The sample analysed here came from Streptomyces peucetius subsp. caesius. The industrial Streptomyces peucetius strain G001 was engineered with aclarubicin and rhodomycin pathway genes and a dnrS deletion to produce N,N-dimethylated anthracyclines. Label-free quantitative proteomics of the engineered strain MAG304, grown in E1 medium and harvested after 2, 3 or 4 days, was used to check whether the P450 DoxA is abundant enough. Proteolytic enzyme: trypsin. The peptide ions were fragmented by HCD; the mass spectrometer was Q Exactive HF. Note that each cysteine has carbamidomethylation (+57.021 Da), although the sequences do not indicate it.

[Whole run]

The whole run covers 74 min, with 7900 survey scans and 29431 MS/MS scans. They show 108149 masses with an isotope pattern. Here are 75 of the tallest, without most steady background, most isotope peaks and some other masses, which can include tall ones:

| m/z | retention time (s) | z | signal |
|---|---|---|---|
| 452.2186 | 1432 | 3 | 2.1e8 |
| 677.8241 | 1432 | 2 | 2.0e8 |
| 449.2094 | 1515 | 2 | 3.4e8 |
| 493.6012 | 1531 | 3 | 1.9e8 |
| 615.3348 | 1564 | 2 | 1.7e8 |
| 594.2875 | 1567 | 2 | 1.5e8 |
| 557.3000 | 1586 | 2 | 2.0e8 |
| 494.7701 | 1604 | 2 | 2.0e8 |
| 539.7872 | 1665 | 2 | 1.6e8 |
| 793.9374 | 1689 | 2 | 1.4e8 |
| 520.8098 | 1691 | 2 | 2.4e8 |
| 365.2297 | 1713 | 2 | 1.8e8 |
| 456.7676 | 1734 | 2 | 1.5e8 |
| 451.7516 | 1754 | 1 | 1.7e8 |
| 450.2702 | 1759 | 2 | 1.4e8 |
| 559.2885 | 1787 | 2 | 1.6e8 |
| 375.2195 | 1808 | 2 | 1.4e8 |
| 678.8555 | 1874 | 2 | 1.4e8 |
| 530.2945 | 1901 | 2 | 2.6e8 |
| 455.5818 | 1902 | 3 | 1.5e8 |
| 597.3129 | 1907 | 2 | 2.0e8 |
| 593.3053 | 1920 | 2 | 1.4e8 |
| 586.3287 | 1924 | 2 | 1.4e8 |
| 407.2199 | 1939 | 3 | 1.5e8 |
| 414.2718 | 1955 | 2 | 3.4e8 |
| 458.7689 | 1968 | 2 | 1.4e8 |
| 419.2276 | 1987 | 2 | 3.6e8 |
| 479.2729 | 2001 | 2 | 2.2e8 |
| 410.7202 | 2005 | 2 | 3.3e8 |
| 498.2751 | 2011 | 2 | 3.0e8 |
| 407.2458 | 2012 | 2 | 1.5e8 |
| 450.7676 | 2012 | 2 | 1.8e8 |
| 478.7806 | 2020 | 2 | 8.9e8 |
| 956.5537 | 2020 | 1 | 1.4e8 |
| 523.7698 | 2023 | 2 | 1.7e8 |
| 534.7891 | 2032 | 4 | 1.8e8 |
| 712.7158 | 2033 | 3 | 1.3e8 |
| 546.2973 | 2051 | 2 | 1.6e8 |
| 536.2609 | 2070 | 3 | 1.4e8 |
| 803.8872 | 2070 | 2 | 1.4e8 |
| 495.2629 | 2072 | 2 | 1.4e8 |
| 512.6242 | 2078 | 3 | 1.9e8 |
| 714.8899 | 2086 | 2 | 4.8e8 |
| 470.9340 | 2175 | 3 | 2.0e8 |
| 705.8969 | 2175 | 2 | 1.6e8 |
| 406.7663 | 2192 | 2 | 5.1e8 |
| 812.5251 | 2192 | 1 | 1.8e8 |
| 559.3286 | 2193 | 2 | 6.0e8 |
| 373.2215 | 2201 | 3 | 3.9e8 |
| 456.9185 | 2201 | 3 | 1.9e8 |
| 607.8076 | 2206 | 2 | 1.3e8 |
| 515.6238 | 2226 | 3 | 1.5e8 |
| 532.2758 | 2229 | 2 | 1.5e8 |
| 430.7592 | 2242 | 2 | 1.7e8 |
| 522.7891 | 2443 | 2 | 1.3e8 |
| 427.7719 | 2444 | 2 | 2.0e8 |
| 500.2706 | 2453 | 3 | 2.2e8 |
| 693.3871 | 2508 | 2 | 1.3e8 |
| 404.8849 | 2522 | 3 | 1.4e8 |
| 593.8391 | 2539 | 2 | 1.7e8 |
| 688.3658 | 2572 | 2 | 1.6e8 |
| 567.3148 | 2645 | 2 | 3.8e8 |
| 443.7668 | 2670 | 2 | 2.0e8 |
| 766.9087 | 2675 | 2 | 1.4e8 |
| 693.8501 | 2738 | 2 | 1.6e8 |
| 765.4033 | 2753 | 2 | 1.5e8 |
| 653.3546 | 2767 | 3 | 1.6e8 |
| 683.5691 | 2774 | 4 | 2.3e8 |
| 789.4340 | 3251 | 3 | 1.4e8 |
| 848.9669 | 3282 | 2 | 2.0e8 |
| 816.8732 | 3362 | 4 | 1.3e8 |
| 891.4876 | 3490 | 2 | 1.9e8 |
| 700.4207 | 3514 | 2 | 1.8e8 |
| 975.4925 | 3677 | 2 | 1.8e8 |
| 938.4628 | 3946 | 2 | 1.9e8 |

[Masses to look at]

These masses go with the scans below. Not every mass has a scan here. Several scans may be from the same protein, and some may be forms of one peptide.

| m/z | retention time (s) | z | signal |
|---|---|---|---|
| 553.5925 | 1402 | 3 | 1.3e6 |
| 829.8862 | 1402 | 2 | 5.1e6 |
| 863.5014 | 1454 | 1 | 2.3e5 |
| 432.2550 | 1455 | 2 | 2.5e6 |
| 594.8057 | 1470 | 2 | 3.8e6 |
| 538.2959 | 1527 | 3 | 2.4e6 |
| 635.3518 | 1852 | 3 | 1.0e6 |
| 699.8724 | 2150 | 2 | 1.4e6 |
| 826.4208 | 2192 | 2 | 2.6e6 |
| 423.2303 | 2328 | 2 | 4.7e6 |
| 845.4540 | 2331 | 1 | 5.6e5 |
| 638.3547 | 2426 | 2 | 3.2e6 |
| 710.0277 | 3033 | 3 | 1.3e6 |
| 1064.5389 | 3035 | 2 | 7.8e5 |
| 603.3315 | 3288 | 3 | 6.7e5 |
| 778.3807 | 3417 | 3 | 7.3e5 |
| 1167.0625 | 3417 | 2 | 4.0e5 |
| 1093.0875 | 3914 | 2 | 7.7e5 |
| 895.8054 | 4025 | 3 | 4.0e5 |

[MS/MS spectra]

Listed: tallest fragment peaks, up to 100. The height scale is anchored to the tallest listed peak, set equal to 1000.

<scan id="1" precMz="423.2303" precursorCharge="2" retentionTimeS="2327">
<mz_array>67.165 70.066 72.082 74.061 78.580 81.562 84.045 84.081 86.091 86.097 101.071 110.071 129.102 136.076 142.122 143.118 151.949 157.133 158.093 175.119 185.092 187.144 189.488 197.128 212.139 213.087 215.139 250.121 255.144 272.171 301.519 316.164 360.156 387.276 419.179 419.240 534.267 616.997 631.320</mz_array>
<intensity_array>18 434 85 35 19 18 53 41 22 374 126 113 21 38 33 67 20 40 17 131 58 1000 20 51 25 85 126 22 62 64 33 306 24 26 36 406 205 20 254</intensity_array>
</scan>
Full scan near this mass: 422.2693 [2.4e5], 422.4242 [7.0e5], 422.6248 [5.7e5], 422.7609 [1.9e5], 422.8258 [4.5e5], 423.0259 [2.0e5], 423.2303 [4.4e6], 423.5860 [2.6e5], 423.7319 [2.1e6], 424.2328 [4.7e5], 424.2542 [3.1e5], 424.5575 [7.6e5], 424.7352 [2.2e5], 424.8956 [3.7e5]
Peptide call: TLPDFPR (confidence 99%)
Ion assignments: y1 at 175.12, y2 at 272.17, y3 at 419.24, y4 at 534.27, y5 at 631.32, y5^2+ at 316.16, b2 at 215.14, y1-NH3 at 158.09, y2-NH3 at 255.14, b2-H2O at 197.13, a1 at 74.06, a2 at 187.14, internal-PD-CO at 185.09, internal-PD at 213.09, internal-PDF at 360.16, imm(P) at 70.07, imm(L/I) at 86.10

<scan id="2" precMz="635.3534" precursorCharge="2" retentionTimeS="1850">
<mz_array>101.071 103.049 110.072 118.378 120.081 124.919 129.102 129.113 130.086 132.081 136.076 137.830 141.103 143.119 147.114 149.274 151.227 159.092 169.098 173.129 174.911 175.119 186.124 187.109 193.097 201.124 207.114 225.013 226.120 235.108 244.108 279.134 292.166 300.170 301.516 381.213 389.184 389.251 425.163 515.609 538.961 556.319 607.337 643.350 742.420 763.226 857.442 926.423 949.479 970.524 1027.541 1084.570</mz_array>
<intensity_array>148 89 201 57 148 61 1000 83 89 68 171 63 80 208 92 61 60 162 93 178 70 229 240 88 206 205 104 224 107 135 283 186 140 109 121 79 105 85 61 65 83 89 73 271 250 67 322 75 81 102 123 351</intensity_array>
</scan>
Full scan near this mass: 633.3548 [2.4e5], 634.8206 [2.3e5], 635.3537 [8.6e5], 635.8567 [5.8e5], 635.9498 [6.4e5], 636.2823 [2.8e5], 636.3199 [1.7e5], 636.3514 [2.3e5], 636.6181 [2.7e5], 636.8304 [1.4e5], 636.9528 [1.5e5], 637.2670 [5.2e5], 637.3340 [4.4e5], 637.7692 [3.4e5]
Peptide call: GKGGIDVSGPLNR (confidence 99%)
Ion assignments: y1 at 175.12, y5 at 556.32, y6 at 643.35, y7 at 742.42, y8 at 857.44, y9 at 970.52, y10 at 1027.54, y11 at 1084.57, b2 at 186.12, b4 at 300.17, b2-NH3 at 169.10, b3-NH3 at 226.12, imm(R) at 129.11

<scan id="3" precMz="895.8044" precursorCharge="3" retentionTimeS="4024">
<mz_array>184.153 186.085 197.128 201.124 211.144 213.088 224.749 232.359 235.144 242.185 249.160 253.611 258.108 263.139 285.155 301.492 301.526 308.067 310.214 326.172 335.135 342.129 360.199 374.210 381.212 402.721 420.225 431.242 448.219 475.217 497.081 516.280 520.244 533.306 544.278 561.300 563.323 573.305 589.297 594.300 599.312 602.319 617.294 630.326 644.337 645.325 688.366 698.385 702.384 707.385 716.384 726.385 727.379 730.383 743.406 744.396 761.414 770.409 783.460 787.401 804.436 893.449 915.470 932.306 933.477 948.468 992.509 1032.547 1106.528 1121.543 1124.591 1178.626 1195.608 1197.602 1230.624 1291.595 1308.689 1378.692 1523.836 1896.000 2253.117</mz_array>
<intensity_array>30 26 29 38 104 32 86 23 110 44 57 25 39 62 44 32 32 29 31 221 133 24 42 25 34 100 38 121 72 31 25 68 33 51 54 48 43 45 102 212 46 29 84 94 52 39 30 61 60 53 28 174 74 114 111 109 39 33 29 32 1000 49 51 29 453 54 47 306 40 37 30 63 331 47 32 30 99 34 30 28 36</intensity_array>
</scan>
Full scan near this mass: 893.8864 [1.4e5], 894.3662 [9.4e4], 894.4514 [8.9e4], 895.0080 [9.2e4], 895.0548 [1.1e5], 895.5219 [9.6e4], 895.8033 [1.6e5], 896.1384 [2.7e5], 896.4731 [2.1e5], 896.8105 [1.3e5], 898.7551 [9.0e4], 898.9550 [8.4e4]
Peptide call: YGNLLTVPLDSGFLYVEPIYAQGR (confidence 99%)
Ion assignments: y3 at 360.20, y5 at 594.30, y6 at 707.39, y7 at 804.44, y7^2+ at 402.72, y8 at 933.48, y9 at 1032.55, y10 at 1195.61, y11 at 1308.69, b3 at 335.14, b4 at 448.22, b5 at 561.30, b7 at 761.41, b12 at 1230.62, y7-NH3 at 787.40, y8-H2O at 915.47, y10-H2O^2+ at 589.30, b5-NH3 at 544.28, b6-H2O at 644.34, b6-NH3 at 645.33, b7-H2O at 743.41, b7-NH3 at 744.40, a4 at 420.23, a5 at 533.31, internal-QG at 186.09, internal-VP at 197.13, internal-TV at 201.12, internal-PL at 211.14, internal-YV-CO at 235.14, internal-YV at 263.14, internal-GNL at 285.16, internal-VPL at 310.21, internal-PLD at 326.17, internal-PIY at 374.21, internal-PIYAQ at 573.31, internal-PLDSGF at 617.29, internal-PIYAQG at 630.33

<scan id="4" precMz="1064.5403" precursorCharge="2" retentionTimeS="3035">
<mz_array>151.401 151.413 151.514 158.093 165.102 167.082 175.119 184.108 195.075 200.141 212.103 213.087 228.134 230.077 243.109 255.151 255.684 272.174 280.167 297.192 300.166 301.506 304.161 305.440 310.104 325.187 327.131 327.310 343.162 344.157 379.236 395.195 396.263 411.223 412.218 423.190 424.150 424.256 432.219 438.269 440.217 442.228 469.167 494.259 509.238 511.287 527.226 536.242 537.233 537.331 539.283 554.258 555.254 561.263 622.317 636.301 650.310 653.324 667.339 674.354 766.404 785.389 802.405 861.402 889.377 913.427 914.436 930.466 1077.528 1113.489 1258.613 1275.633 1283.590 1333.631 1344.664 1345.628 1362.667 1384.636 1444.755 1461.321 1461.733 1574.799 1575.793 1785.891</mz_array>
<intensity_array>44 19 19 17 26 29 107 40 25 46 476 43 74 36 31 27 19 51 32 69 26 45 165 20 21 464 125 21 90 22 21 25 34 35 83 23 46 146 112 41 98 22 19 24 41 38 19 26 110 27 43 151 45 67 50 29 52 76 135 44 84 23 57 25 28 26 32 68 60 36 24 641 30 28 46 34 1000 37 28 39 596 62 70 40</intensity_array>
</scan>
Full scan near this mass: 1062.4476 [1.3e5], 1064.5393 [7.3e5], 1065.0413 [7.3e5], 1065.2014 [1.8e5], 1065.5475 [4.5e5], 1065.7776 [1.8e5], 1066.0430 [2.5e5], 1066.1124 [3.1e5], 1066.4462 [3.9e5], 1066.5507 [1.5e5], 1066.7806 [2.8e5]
Peptide call: INDPNIVSPTFQQLEQER (confidence 99%)
Ion assignments: y1 at 175.12, y2 at 304.16, y3 at 432.22, y4 at 561.26, y5 at 674.35, y6 at 802.41, y7 at 930.47, y8 at 1077.53, y10 at 1275.63, y11 at 1362.67, y12 at 1461.73, y13 at 1574.80, y15 at 1785.89, b2 at 228.13, b3 at 343.16, b4 at 440.22, b5 at 554.26, b6 at 667.34, b7 at 766.40, y1-NH3 at 158.09, y6-NH3 at 785.39, y7-NH3 at 913.43, y10-NH3 at 1258.61, y11-H2O at 1344.66, y11-NH3 at 1345.63, b4-NH3 at 423.19, b5-H2O at 536.24, b5-NH3 at 537.23, b6-NH3 at 650.31, a2 at 200.14, a4 at 412.22, internal-PN-CO at 184.11, internal-PN at 212.10, internal-DP at 213.09, internal-ND at 230.08, internal-PNI at 325.19, internal-NDP at 327.13, internal-PNIV at 424.26, internal-PNIVS at 511.29, y13 isotope at 1575.79

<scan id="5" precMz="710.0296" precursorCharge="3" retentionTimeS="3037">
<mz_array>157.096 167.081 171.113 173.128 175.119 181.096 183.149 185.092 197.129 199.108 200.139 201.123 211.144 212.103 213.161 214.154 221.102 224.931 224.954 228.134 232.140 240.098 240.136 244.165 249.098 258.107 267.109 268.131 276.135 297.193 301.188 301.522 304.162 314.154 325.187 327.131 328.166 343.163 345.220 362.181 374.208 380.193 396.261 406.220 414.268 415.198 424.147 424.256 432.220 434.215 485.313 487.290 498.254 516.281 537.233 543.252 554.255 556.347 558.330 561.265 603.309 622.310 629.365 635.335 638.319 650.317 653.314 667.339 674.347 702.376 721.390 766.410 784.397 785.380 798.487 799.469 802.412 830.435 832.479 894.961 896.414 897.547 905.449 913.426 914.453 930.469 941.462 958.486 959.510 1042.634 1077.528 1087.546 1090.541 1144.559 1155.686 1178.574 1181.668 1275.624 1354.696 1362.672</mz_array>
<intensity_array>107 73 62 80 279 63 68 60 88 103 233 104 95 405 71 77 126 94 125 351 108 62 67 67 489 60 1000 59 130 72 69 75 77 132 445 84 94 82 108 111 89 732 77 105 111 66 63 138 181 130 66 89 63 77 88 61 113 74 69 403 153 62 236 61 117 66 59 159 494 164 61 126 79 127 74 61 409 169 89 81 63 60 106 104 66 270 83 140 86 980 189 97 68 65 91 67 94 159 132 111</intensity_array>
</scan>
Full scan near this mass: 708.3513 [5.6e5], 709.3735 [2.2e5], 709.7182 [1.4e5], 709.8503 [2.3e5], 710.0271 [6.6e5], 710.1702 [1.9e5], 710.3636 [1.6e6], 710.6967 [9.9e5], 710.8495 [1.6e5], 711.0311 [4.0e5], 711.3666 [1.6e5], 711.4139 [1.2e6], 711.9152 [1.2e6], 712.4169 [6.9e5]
Same neutral mass as scan 4, in a different charge state and at about the same time. Recurring here: scan 4's y3, y4, y5, y6, y7, y8, y10 and y11.
Peptide call: INDPNIVSPTFQQLEQER (confidence 99%)
Ion assignments: y1 at 175.12, y2 at 304.16, y3 at 432.22, y4 at 561.27, y5 at 674.35, y6 at 802.41, y7 at 930.47, y8 at 1077.53, y9 at 1178.57, y10 at 1275.62, y10^2+ at 638.32, y11 at 1362.67, b2 at 228.13, b3 at 343.16, b5 at 554.26, b6 at 667.34, b7 at 766.41, y3-NH3 at 415.20, y4-H2O at 543.25, y6-H2O at 784.40, y6-NH3 at 785.38, y7-NH3 at 913.43, b5-NH3 at 537.23, b6-NH3 at 650.32, a2 at 200.14, internal-PNI at 325.19, internal-NDP at 327.13, internal-PNIV at 424.26

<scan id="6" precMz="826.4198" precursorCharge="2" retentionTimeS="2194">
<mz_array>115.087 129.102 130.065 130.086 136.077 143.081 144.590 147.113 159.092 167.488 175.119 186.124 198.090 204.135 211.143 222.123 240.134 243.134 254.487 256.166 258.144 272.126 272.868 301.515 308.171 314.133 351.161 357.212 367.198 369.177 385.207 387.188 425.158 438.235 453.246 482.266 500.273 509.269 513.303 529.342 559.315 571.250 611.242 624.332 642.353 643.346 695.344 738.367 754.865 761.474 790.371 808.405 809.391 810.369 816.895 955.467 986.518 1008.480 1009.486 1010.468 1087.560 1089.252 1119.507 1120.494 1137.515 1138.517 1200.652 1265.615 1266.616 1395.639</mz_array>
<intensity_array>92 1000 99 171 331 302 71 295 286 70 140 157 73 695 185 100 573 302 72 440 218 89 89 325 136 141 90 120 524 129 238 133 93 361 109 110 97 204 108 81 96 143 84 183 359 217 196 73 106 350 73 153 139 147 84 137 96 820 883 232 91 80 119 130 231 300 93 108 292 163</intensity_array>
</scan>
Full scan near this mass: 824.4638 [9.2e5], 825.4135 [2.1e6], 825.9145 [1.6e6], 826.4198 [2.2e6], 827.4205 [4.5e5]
Peptide call: AALEKEPTDWAAYGK selected as M+2 (confidence 99%)
Ion assignments: y1 at 147.11, y2 at 204.14, y3 at 367.20, y4 at 438.24, y5 at 509.27, y6 at 695.34, y7 at 810.37, y9 at 1008.48, y10 at 1137.52, y11 at 1265.62, b2 at 143.08, b3 at 256.17, b4 at 385.21, b5 at 513.30, b6 at 642.35, b9 at 955.47, y1-H2O at 129.10, y1-NH3 at 130.09, y2-H2O at 186.12, y10-H2O at 1119.51, y10-NH3 at 1120.49, b6-H2O at 624.33, b12-NH3 at 1266.62, a2 at 115.09, a4 at 357.21, precursor-NH3^2+ at 816.90, internal-EK-H2O at 240.13, internal-LE at 243.13, internal-EK at 258.14, internal-PTD at 314.13, internal-EKE-H2O at 369.18, internal-EKE at 387.19, internal-LEKE at 500.27, internal-PTDWA at 571.25, imm(Y) at 136.08, imm(W) at 159.09, y9 isotope at 1009.49, y10 isotope at 1138.52

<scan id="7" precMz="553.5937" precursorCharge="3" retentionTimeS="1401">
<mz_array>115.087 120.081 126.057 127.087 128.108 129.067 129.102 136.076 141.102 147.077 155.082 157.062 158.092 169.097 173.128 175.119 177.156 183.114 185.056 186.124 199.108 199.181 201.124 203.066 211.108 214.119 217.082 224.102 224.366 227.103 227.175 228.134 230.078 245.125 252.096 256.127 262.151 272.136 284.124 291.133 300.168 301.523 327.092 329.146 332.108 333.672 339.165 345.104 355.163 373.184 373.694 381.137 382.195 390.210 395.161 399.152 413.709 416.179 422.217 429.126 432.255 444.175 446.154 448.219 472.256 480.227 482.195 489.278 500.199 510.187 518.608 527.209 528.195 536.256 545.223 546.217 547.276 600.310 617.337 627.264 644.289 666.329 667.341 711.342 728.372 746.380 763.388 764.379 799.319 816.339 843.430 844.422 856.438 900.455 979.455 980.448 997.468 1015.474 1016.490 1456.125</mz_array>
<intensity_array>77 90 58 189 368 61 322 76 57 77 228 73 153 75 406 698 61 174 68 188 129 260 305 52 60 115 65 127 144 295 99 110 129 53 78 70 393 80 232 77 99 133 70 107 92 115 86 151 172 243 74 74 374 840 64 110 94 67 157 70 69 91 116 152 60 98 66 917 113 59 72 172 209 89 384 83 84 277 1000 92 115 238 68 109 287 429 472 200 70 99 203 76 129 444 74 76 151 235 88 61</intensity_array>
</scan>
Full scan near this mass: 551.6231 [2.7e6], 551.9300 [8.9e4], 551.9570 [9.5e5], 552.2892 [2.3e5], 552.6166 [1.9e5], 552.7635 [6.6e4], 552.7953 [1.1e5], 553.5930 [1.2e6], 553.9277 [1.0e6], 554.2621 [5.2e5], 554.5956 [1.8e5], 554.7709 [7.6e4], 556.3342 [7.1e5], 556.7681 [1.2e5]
Peptide call: VTDDNVDGPEQVQSR (confidence 99%)
Ion assignments: y1 at 175.12, y2 at 262.15, y3 at 390.21, y4 at 489.28, y5 at 617.34, y6 at 746.38, y6^2+ at 373.69, y7 at 843.43, y7^2+ at 422.22, y8 at 900.46, y9 at 1015.47, b2 at 201.12, b5 at 545.22, b6 at 644.29, b8 at 816.34, y1-NH3 at 158.09, y2-NH3 at 245.13, y3-NH3 at 373.18, y4-NH3 at 472.26, y5-NH3 at 600.31, y5-H2O^2+ at 300.17, y6-H2O at 728.37, y7-NH3^2+ at 413.71, y9-H2O at 997.47, b2-H2O at 183.11, b5-H2O at 527.21, b5-NH3 at 528.20, b6-NH3 at 627.26, b8-NH3 at 799.32, a2 at 173.13, internal-GP-CO at 127.09, internal-GP at 155.08, internal-NV-CO at 186.12, internal-PE-CO at 199.11, internal-NV at 214.12, internal-TD at 217.08, internal-PE at 227.10, internal-QV at 228.13, internal-DN at 230.08, internal-GPE at 284.12, internal-DNV at 329.15, internal-TDD at 332.11, internal-DDN at 345.10, internal-PEQ at 355.16, internal-DGPE at 399.15, internal-DDNV at 444.18, internal-TDDN at 446.15

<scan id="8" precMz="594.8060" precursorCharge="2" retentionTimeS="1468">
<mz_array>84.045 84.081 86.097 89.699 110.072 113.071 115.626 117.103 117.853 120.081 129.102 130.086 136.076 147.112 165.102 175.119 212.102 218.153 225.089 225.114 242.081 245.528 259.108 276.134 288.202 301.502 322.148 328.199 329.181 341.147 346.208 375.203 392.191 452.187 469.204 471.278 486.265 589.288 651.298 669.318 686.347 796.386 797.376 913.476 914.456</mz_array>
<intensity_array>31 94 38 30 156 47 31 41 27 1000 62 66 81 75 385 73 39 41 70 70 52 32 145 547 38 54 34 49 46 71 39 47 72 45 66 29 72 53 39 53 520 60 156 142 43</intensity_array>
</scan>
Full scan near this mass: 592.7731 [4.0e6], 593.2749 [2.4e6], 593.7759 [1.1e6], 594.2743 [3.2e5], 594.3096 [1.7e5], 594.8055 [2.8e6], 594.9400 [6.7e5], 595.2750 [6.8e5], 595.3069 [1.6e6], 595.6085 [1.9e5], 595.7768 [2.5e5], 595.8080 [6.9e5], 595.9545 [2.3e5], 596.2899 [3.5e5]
Peptide call: FQVQPNEQAK (confidence 99%)
Ion assignments: y1 at 147.11, y2 at 218.15, y3 at 346.21, y5 at 589.29, y6 at 686.35, y8 at 913.48, b2 at 276.13, b3 at 375.20, y1-H2O at 129.10, y1-NH3 at 130.09, y3-H2O at 328.20, y3-NH3 at 329.18, y6-NH3 at 669.32, y7-H2O at 796.39, y7-NH3 at 797.38, b2-NH3 at 259.11, internal-PN at 212.10, internal-PNE at 341.15, internal-QPNE at 469.20, imm(E-H2O) at 84.05, imm(K-NH3) at 84.08, imm(F) at 120.08

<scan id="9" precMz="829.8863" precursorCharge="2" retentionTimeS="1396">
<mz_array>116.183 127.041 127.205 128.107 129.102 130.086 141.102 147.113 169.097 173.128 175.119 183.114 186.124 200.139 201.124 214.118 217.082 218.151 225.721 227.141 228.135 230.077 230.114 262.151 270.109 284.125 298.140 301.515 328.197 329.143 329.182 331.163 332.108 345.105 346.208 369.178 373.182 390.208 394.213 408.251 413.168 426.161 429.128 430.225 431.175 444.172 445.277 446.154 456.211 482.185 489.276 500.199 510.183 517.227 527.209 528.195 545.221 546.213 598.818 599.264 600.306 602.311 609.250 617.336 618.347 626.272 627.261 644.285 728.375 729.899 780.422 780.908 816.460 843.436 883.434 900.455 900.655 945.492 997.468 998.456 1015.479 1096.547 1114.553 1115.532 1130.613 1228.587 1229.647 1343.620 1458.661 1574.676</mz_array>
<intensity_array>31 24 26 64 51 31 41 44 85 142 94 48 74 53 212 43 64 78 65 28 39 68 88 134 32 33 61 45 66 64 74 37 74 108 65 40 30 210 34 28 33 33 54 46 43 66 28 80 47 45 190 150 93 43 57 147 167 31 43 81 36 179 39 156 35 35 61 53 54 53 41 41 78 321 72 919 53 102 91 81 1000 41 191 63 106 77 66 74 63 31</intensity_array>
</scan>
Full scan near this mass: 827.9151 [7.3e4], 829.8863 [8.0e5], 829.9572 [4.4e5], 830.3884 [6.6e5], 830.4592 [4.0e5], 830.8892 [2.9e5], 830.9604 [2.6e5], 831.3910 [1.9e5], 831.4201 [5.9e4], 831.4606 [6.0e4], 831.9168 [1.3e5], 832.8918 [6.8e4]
The same neutral mass as scan 7, at another charge and at about the same time. Recurring here: that scan's y1, y2, y3, y4, y5, y7, y8 and y9.
Peptide call: VTDDNVDGPEQVQSR (confidence 99%)
Ion assignments: y1 at 175.12, y2 at 262.15, y3 at 390.21, y4 at 489.28, y5 at 617.34, y7 at 843.44, y8 at 900.46, y9 at 1015.48, y10 at 1114.55, y11 at 1228.59, y12 at 1343.62, y13 at 1458.66, b2 at 201.12, b4 at 431.18, b5 at 545.22, b6 at 644.29, y3-NH3 at 373.18, y5-NH3 at 600.31, y6-H2O at 728.38, y8-NH3 at 883.43, y9-H2O at 997.47, y9-NH3 at 998.46, y10-H2O at 1096.55, b2-H2O at 183.11, b3-H2O at 298.14, b4-H2O at 413.17, b5-H2O at 527.21, b5-NH3 at 528.20, b6-H2O at 626.27, b6-NH3 at 627.26, a2 at 173.13, a5 at 517.23, internal-NV-CO at 186.12, internal-QV-CO at 200.14, internal-NV at 214.12, internal-TD at 217.08, internal-QV at 228.14, internal-DN at 230.08, internal-DGP at 270.11, internal-GPE at 284.13, internal-TDD at 332.11, internal-DDN at 345.11, internal-VDGP at 369.18, internal-DDNV at 444.17, internal-TDDN at 446.15

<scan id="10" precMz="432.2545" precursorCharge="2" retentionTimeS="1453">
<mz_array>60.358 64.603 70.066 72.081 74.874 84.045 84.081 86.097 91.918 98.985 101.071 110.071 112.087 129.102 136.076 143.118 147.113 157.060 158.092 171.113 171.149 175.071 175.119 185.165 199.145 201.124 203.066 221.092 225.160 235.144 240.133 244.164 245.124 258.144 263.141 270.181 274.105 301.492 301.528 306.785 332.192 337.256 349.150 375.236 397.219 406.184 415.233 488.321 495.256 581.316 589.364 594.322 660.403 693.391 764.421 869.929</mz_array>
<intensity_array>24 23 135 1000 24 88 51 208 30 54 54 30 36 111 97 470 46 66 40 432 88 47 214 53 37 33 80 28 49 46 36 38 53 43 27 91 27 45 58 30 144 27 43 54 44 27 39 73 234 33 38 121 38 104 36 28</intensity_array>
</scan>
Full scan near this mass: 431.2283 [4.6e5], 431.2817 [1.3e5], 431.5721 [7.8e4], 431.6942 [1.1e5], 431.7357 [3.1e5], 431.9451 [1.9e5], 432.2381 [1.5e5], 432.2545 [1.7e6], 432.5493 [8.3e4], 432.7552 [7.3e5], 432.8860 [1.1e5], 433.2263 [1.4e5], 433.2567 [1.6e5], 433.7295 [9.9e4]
Peptide call: VAVVYGQK (confidence 99%)
Ion assignments: y1 at 147.11, y3 at 332.19, y4 at 495.26, y5 at 594.32, y6 at 693.39, y7 at 764.42, b2 at 171.11, b3 at 270.18, y1-H2O at 129.10, y2-NH3 at 258.14, a2 at 143.12, internal-VV-CO at 171.15, internal-VV at 199.15, internal-YG at 221.09, internal-VY-CO at 235.14, internal-VY at 263.14, internal-YGQ at 349.15, imm(V) at 72.08, imm(Q-NH3) at 84.05, imm(K-NH3) at 84.08, imm(Q) at 101.07, imm(Y) at 136.08

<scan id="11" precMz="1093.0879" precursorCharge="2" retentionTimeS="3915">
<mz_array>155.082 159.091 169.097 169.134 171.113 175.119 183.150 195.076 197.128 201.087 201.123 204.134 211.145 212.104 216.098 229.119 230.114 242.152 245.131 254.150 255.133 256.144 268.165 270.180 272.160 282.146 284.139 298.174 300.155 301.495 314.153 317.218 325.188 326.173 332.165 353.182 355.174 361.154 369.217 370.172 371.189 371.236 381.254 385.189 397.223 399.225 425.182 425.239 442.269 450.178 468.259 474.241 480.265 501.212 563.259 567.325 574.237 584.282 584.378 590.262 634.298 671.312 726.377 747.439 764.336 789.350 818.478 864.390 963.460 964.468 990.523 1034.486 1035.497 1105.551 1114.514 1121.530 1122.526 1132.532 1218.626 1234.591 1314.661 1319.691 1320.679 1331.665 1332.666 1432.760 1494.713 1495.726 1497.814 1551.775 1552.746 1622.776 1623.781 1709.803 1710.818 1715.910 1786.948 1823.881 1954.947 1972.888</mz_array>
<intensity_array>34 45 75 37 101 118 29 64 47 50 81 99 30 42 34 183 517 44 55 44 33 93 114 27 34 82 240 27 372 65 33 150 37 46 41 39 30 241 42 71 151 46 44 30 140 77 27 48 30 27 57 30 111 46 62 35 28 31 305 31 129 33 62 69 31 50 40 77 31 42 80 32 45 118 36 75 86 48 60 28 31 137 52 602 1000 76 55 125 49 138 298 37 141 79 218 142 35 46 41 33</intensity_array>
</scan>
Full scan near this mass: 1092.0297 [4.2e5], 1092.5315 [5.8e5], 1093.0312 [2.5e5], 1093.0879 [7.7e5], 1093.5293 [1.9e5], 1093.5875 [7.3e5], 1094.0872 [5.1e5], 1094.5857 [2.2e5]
Peptide call: VEAVAPWLTIDGDAYPAVIGK (confidence 99%)
Ion assignments: y2 at 204.13, y3 at 317.22, y6 at 584.38, y7 at 747.44, y8 at 818.48, y10 at 990.52, y11 at 1105.55, y12 at 1218.63, y13 at 1319.69, y14 at 1432.76, y16 at 1715.91, y17 at 1786.95, b2 at 229.12, b3 at 300.16, b4 at 399.23, b3-H2O at 282.15, a2 at 201.12, a3 at 272.16, internal-AVA at 242.15, internal-VAP at 268.17, internal-VIG at 270.18, internal-APW at 355.17, internal-PWL at 397.22, internal-APWL at 468.26, imm(W) at 159.09
Another precursor seems to contribute: TQMLSAGYPLSAVTEALCDR (2+, m/z 1092.03): y1 at 175.12, b2 at 230.11, b3 at 361.15, y3 at 450.18, b4 at 474.24, y4 at 563.26, y5 at 634.30, y7 at 864.39, y8 at 963.46, y10 at 1121.53, y12 at 1331.67, y15 at 1622.78

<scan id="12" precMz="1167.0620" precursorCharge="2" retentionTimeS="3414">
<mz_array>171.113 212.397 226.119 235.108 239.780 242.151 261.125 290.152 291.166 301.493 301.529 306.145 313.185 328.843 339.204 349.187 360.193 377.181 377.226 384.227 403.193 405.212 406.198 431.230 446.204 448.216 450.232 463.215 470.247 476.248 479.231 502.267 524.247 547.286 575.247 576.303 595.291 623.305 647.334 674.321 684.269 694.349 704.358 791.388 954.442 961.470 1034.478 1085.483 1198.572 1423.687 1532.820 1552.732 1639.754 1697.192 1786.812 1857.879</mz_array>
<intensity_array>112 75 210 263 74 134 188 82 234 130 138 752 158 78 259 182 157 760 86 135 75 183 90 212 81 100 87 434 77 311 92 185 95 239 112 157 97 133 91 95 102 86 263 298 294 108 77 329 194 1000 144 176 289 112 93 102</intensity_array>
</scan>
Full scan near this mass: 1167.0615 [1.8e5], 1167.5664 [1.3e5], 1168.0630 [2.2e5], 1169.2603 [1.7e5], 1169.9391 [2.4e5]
Peptide call: AAYAVAFSEPQIMYSGAIGDGSK (confidence 99%)
Ion assignments: y3 at 291.17, y4 at 406.20, y5 at 463.22, y6 at 576.30, y7 at 647.33, y8 at 704.36, y9 at 791.39, y10 at 954.44, y11 at 1085.48, y12 at 1198.57, y14 at 1423.69, y15 at 1552.73, y16 at 1639.75, y17 at 1786.81, y18 at 1857.88, b3 at 306.15, b4 at 377.18, b5 at 476.25, b6 at 547.29, b7 at 694.35, a4 at 349.19, internal-AV at 171.11, internal-PQ at 226.12, internal-AY at 235.11, internal-QI at 242.15, internal-PQI at 339.20, internal-AYAV at 405.21

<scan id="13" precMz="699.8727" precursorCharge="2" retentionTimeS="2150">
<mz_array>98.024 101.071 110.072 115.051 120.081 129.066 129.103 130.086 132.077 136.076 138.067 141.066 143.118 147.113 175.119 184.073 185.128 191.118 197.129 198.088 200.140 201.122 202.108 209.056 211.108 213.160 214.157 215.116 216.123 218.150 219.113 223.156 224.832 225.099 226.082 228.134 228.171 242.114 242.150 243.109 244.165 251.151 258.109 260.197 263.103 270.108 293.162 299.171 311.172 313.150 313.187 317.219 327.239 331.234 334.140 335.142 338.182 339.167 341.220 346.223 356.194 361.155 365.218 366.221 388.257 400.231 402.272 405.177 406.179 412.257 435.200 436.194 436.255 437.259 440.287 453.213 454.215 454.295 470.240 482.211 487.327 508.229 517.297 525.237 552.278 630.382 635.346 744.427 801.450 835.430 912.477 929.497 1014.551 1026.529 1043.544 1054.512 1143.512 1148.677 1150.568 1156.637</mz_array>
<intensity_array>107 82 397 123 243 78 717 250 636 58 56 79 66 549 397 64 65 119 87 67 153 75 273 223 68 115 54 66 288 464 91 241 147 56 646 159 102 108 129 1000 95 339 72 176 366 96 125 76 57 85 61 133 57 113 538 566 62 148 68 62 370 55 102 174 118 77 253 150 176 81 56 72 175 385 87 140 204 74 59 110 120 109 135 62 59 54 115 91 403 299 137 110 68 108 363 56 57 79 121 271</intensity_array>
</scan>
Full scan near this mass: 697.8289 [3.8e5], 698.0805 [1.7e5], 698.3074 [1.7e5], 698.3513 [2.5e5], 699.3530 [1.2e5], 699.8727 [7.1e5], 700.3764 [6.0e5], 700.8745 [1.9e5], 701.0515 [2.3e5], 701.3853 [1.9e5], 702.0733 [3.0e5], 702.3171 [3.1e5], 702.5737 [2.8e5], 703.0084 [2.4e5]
Peptide call: NQLNQGNLDAALK (confidence 99%)
Ion assignments: y1 at 147.11, y2 at 260.20, y3 at 331.23, y4 at 402.27, y5 at 517.30, y6 at 630.38, y7 at 744.43, y8 at 801.45, y9 at 929.50, y10 at 1043.54, y11 at 1156.64, b2 at 243.11, b3 at 356.19, b4 at 470.24, y1-H2O at 129.10, y1-NH3 at 130.09, y9-NH3 at 912.48, y10-NH3 at 1026.53, b2-H2O at 225.10, b2-NH3 at 226.08, b3-H2O at 338.18, b3-NH3 at 339.17, b4-NH3 at 453.21, a2 at 215.12, internal-DAA at 258.11, imm(Q) at 101.07

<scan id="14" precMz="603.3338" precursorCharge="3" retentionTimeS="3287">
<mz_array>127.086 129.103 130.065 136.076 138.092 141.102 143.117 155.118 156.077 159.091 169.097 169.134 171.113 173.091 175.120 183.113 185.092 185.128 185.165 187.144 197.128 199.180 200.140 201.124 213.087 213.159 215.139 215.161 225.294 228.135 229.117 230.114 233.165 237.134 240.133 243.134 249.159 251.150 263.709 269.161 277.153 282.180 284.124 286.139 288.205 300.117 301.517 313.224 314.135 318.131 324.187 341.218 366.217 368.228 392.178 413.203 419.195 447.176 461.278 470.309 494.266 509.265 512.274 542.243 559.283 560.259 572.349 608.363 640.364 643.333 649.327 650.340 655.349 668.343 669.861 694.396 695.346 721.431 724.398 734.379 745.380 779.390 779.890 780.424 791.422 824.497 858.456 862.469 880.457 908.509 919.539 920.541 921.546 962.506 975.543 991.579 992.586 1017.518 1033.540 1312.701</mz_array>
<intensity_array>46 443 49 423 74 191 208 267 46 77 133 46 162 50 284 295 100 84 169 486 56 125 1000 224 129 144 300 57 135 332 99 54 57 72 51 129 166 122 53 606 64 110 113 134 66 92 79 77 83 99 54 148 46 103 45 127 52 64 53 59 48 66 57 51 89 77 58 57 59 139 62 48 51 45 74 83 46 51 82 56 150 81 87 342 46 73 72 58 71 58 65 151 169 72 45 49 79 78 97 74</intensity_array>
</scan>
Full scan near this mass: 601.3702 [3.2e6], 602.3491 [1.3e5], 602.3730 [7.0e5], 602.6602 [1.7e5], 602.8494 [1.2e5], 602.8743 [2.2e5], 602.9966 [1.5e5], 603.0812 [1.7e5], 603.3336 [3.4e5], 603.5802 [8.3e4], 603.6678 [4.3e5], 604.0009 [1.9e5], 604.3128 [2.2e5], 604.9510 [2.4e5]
Peptide call: none found

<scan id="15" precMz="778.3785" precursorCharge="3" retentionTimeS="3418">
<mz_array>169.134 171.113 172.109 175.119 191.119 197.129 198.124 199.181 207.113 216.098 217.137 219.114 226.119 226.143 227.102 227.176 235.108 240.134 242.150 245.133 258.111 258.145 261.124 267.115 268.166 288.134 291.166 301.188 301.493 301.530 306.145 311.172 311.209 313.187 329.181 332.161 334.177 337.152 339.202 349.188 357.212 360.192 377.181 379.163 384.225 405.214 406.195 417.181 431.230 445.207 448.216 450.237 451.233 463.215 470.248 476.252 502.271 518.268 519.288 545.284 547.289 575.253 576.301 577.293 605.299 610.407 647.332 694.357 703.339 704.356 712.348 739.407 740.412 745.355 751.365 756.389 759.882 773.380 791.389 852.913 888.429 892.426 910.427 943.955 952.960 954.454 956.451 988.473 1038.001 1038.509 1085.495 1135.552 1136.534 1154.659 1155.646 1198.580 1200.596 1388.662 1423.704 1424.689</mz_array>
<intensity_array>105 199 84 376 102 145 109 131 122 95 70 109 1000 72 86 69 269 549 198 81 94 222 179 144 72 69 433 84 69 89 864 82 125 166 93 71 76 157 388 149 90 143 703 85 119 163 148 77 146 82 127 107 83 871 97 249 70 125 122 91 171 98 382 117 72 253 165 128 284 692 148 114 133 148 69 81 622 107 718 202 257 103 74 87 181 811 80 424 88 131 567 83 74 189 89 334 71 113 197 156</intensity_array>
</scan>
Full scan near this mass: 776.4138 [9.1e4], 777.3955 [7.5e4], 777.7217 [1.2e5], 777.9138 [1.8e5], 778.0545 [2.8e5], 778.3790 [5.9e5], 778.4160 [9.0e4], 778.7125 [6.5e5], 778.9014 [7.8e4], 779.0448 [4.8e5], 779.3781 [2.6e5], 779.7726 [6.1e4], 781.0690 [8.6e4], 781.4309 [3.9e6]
Same neutral mass as scan 12, at another charge and at about the same time. Recurring here: that scan's y6, y7, y8, y9, y10, y11, y12 and y14.
Peptide call: AAYAVAFSEPQIMYSGAIGDGSK (confidence 99%)
Ion assignments: y3 at 291.17, y4 at 406.20, y5 at 463.22, y6 at 576.30, y7 at 647.33, y8 at 704.36, y9 at 791.39, y10 at 954.45, y11 at 1085.50, y12 at 1198.58, y14 at 1423.70, y14^2+ at 712.35, b3 at 306.15, b4 at 377.18, b5 at 476.25, b6 at 547.29, b7 at 694.36, b9 at 910.43, b11 at 1135.55, y5-H2O at 445.21, y9-H2O at 773.38, y14-H2O^2+ at 703.34, b3-H2O at 288.13, b9-H2O at 892.43, a4 at 349.19, internal-AV at 171.11, internal-AF-CO at 191.12, internal-PQ-CO at 198.12, internal-AY-CO at 207.11, internal-SGA at 216.10, internal-IM-CO at 217.14, internal-AF at 219.11, internal-PQ at 226.12, internal-EP at 227.10, internal-AY at 235.11, internal-QI at 242.15, internal-IM at 245.13, internal-SGAI at 329.18, internal-YAV at 334.18, internal-PQI at 339.20, internal-YSGA at 379.16, internal-AYAV at 405.21, internal-PQIM at 470.25

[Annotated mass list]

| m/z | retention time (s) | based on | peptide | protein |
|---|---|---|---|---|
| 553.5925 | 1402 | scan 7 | VTDDNVDGPEQVQSR | UPF0182 protein OGH68_24340 (A0ABY6II32) |
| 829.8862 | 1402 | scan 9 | VTDDNVDGPEQVQSR | UPF0182 protein OGH68_24340 (A0ABY6II32) |
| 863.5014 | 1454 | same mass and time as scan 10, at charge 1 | VAVVYGQK | UPF0182 protein OGH68_24340 (A0ABY6II32) |
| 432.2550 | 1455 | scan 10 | VAVVYGQK | UPF0182 protein OGH68_24340 (A0ABY6II32) |
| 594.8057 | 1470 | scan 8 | FQVQPNEQAK | UPF0182 protein OGH68_24340 (A0ABY6II32) |
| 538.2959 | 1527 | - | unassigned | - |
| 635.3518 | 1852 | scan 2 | GKGGIDVSGPLNR | UPF0182 protein OGH68_24340 (A0ABY6II32) |
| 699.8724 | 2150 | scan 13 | NQLNQGNLDAALK | - |
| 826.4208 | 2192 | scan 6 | AALEKEPTDWAAYGK selected as M+2 | UPF0182 protein OGH68_24340 (A0ABY6II32) |
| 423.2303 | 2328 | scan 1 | TLPDFPR | - |
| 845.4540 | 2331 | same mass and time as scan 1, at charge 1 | TLPDFPR | - |
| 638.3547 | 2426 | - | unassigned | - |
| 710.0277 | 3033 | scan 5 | INDPNIVSPTFQQLEQER | UPF0182 protein OGH68_24340 (A0ABY6II32) |
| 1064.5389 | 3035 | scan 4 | INDPNIVSPTFQQLEQER | UPF0182 protein OGH68_24340 (A0ABY6II32) |
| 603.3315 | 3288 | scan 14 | unassigned | - |
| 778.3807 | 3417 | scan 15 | AAYAVAFSEPQIMYSGAIGDGSK | UPF0182 protein OGH68_24340 (A0ABY6II32) |
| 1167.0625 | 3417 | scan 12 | AAYAVAFSEPQIMYSGAIGDGSK | UPF0182 protein OGH68_24340 (A0ABY6II32) |
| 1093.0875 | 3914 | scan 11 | VEAVAPWLTIDGDAYPAVIGK | UPF0182 protein OGH68_24340 (A0ABY6II32) |
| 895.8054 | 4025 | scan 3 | YGNLLTVPLDSGFLYVEPIYAQGR | UPF0182 protein OGH68_24340 (A0ABY6II32) |

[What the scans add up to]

- Scans 2, 3, 4, 5, 6, 7, 8, 9, 10, 11, 12 and 15: 9 peptides of UPF0182 protein OGH68_24340 (OGH68_24340, A0ABY6II32). These scans cover residues 320-329, 379-396, 516-551, 562-582, 782-796, 819-842, 852-859 and 923-937 of its 988 residues.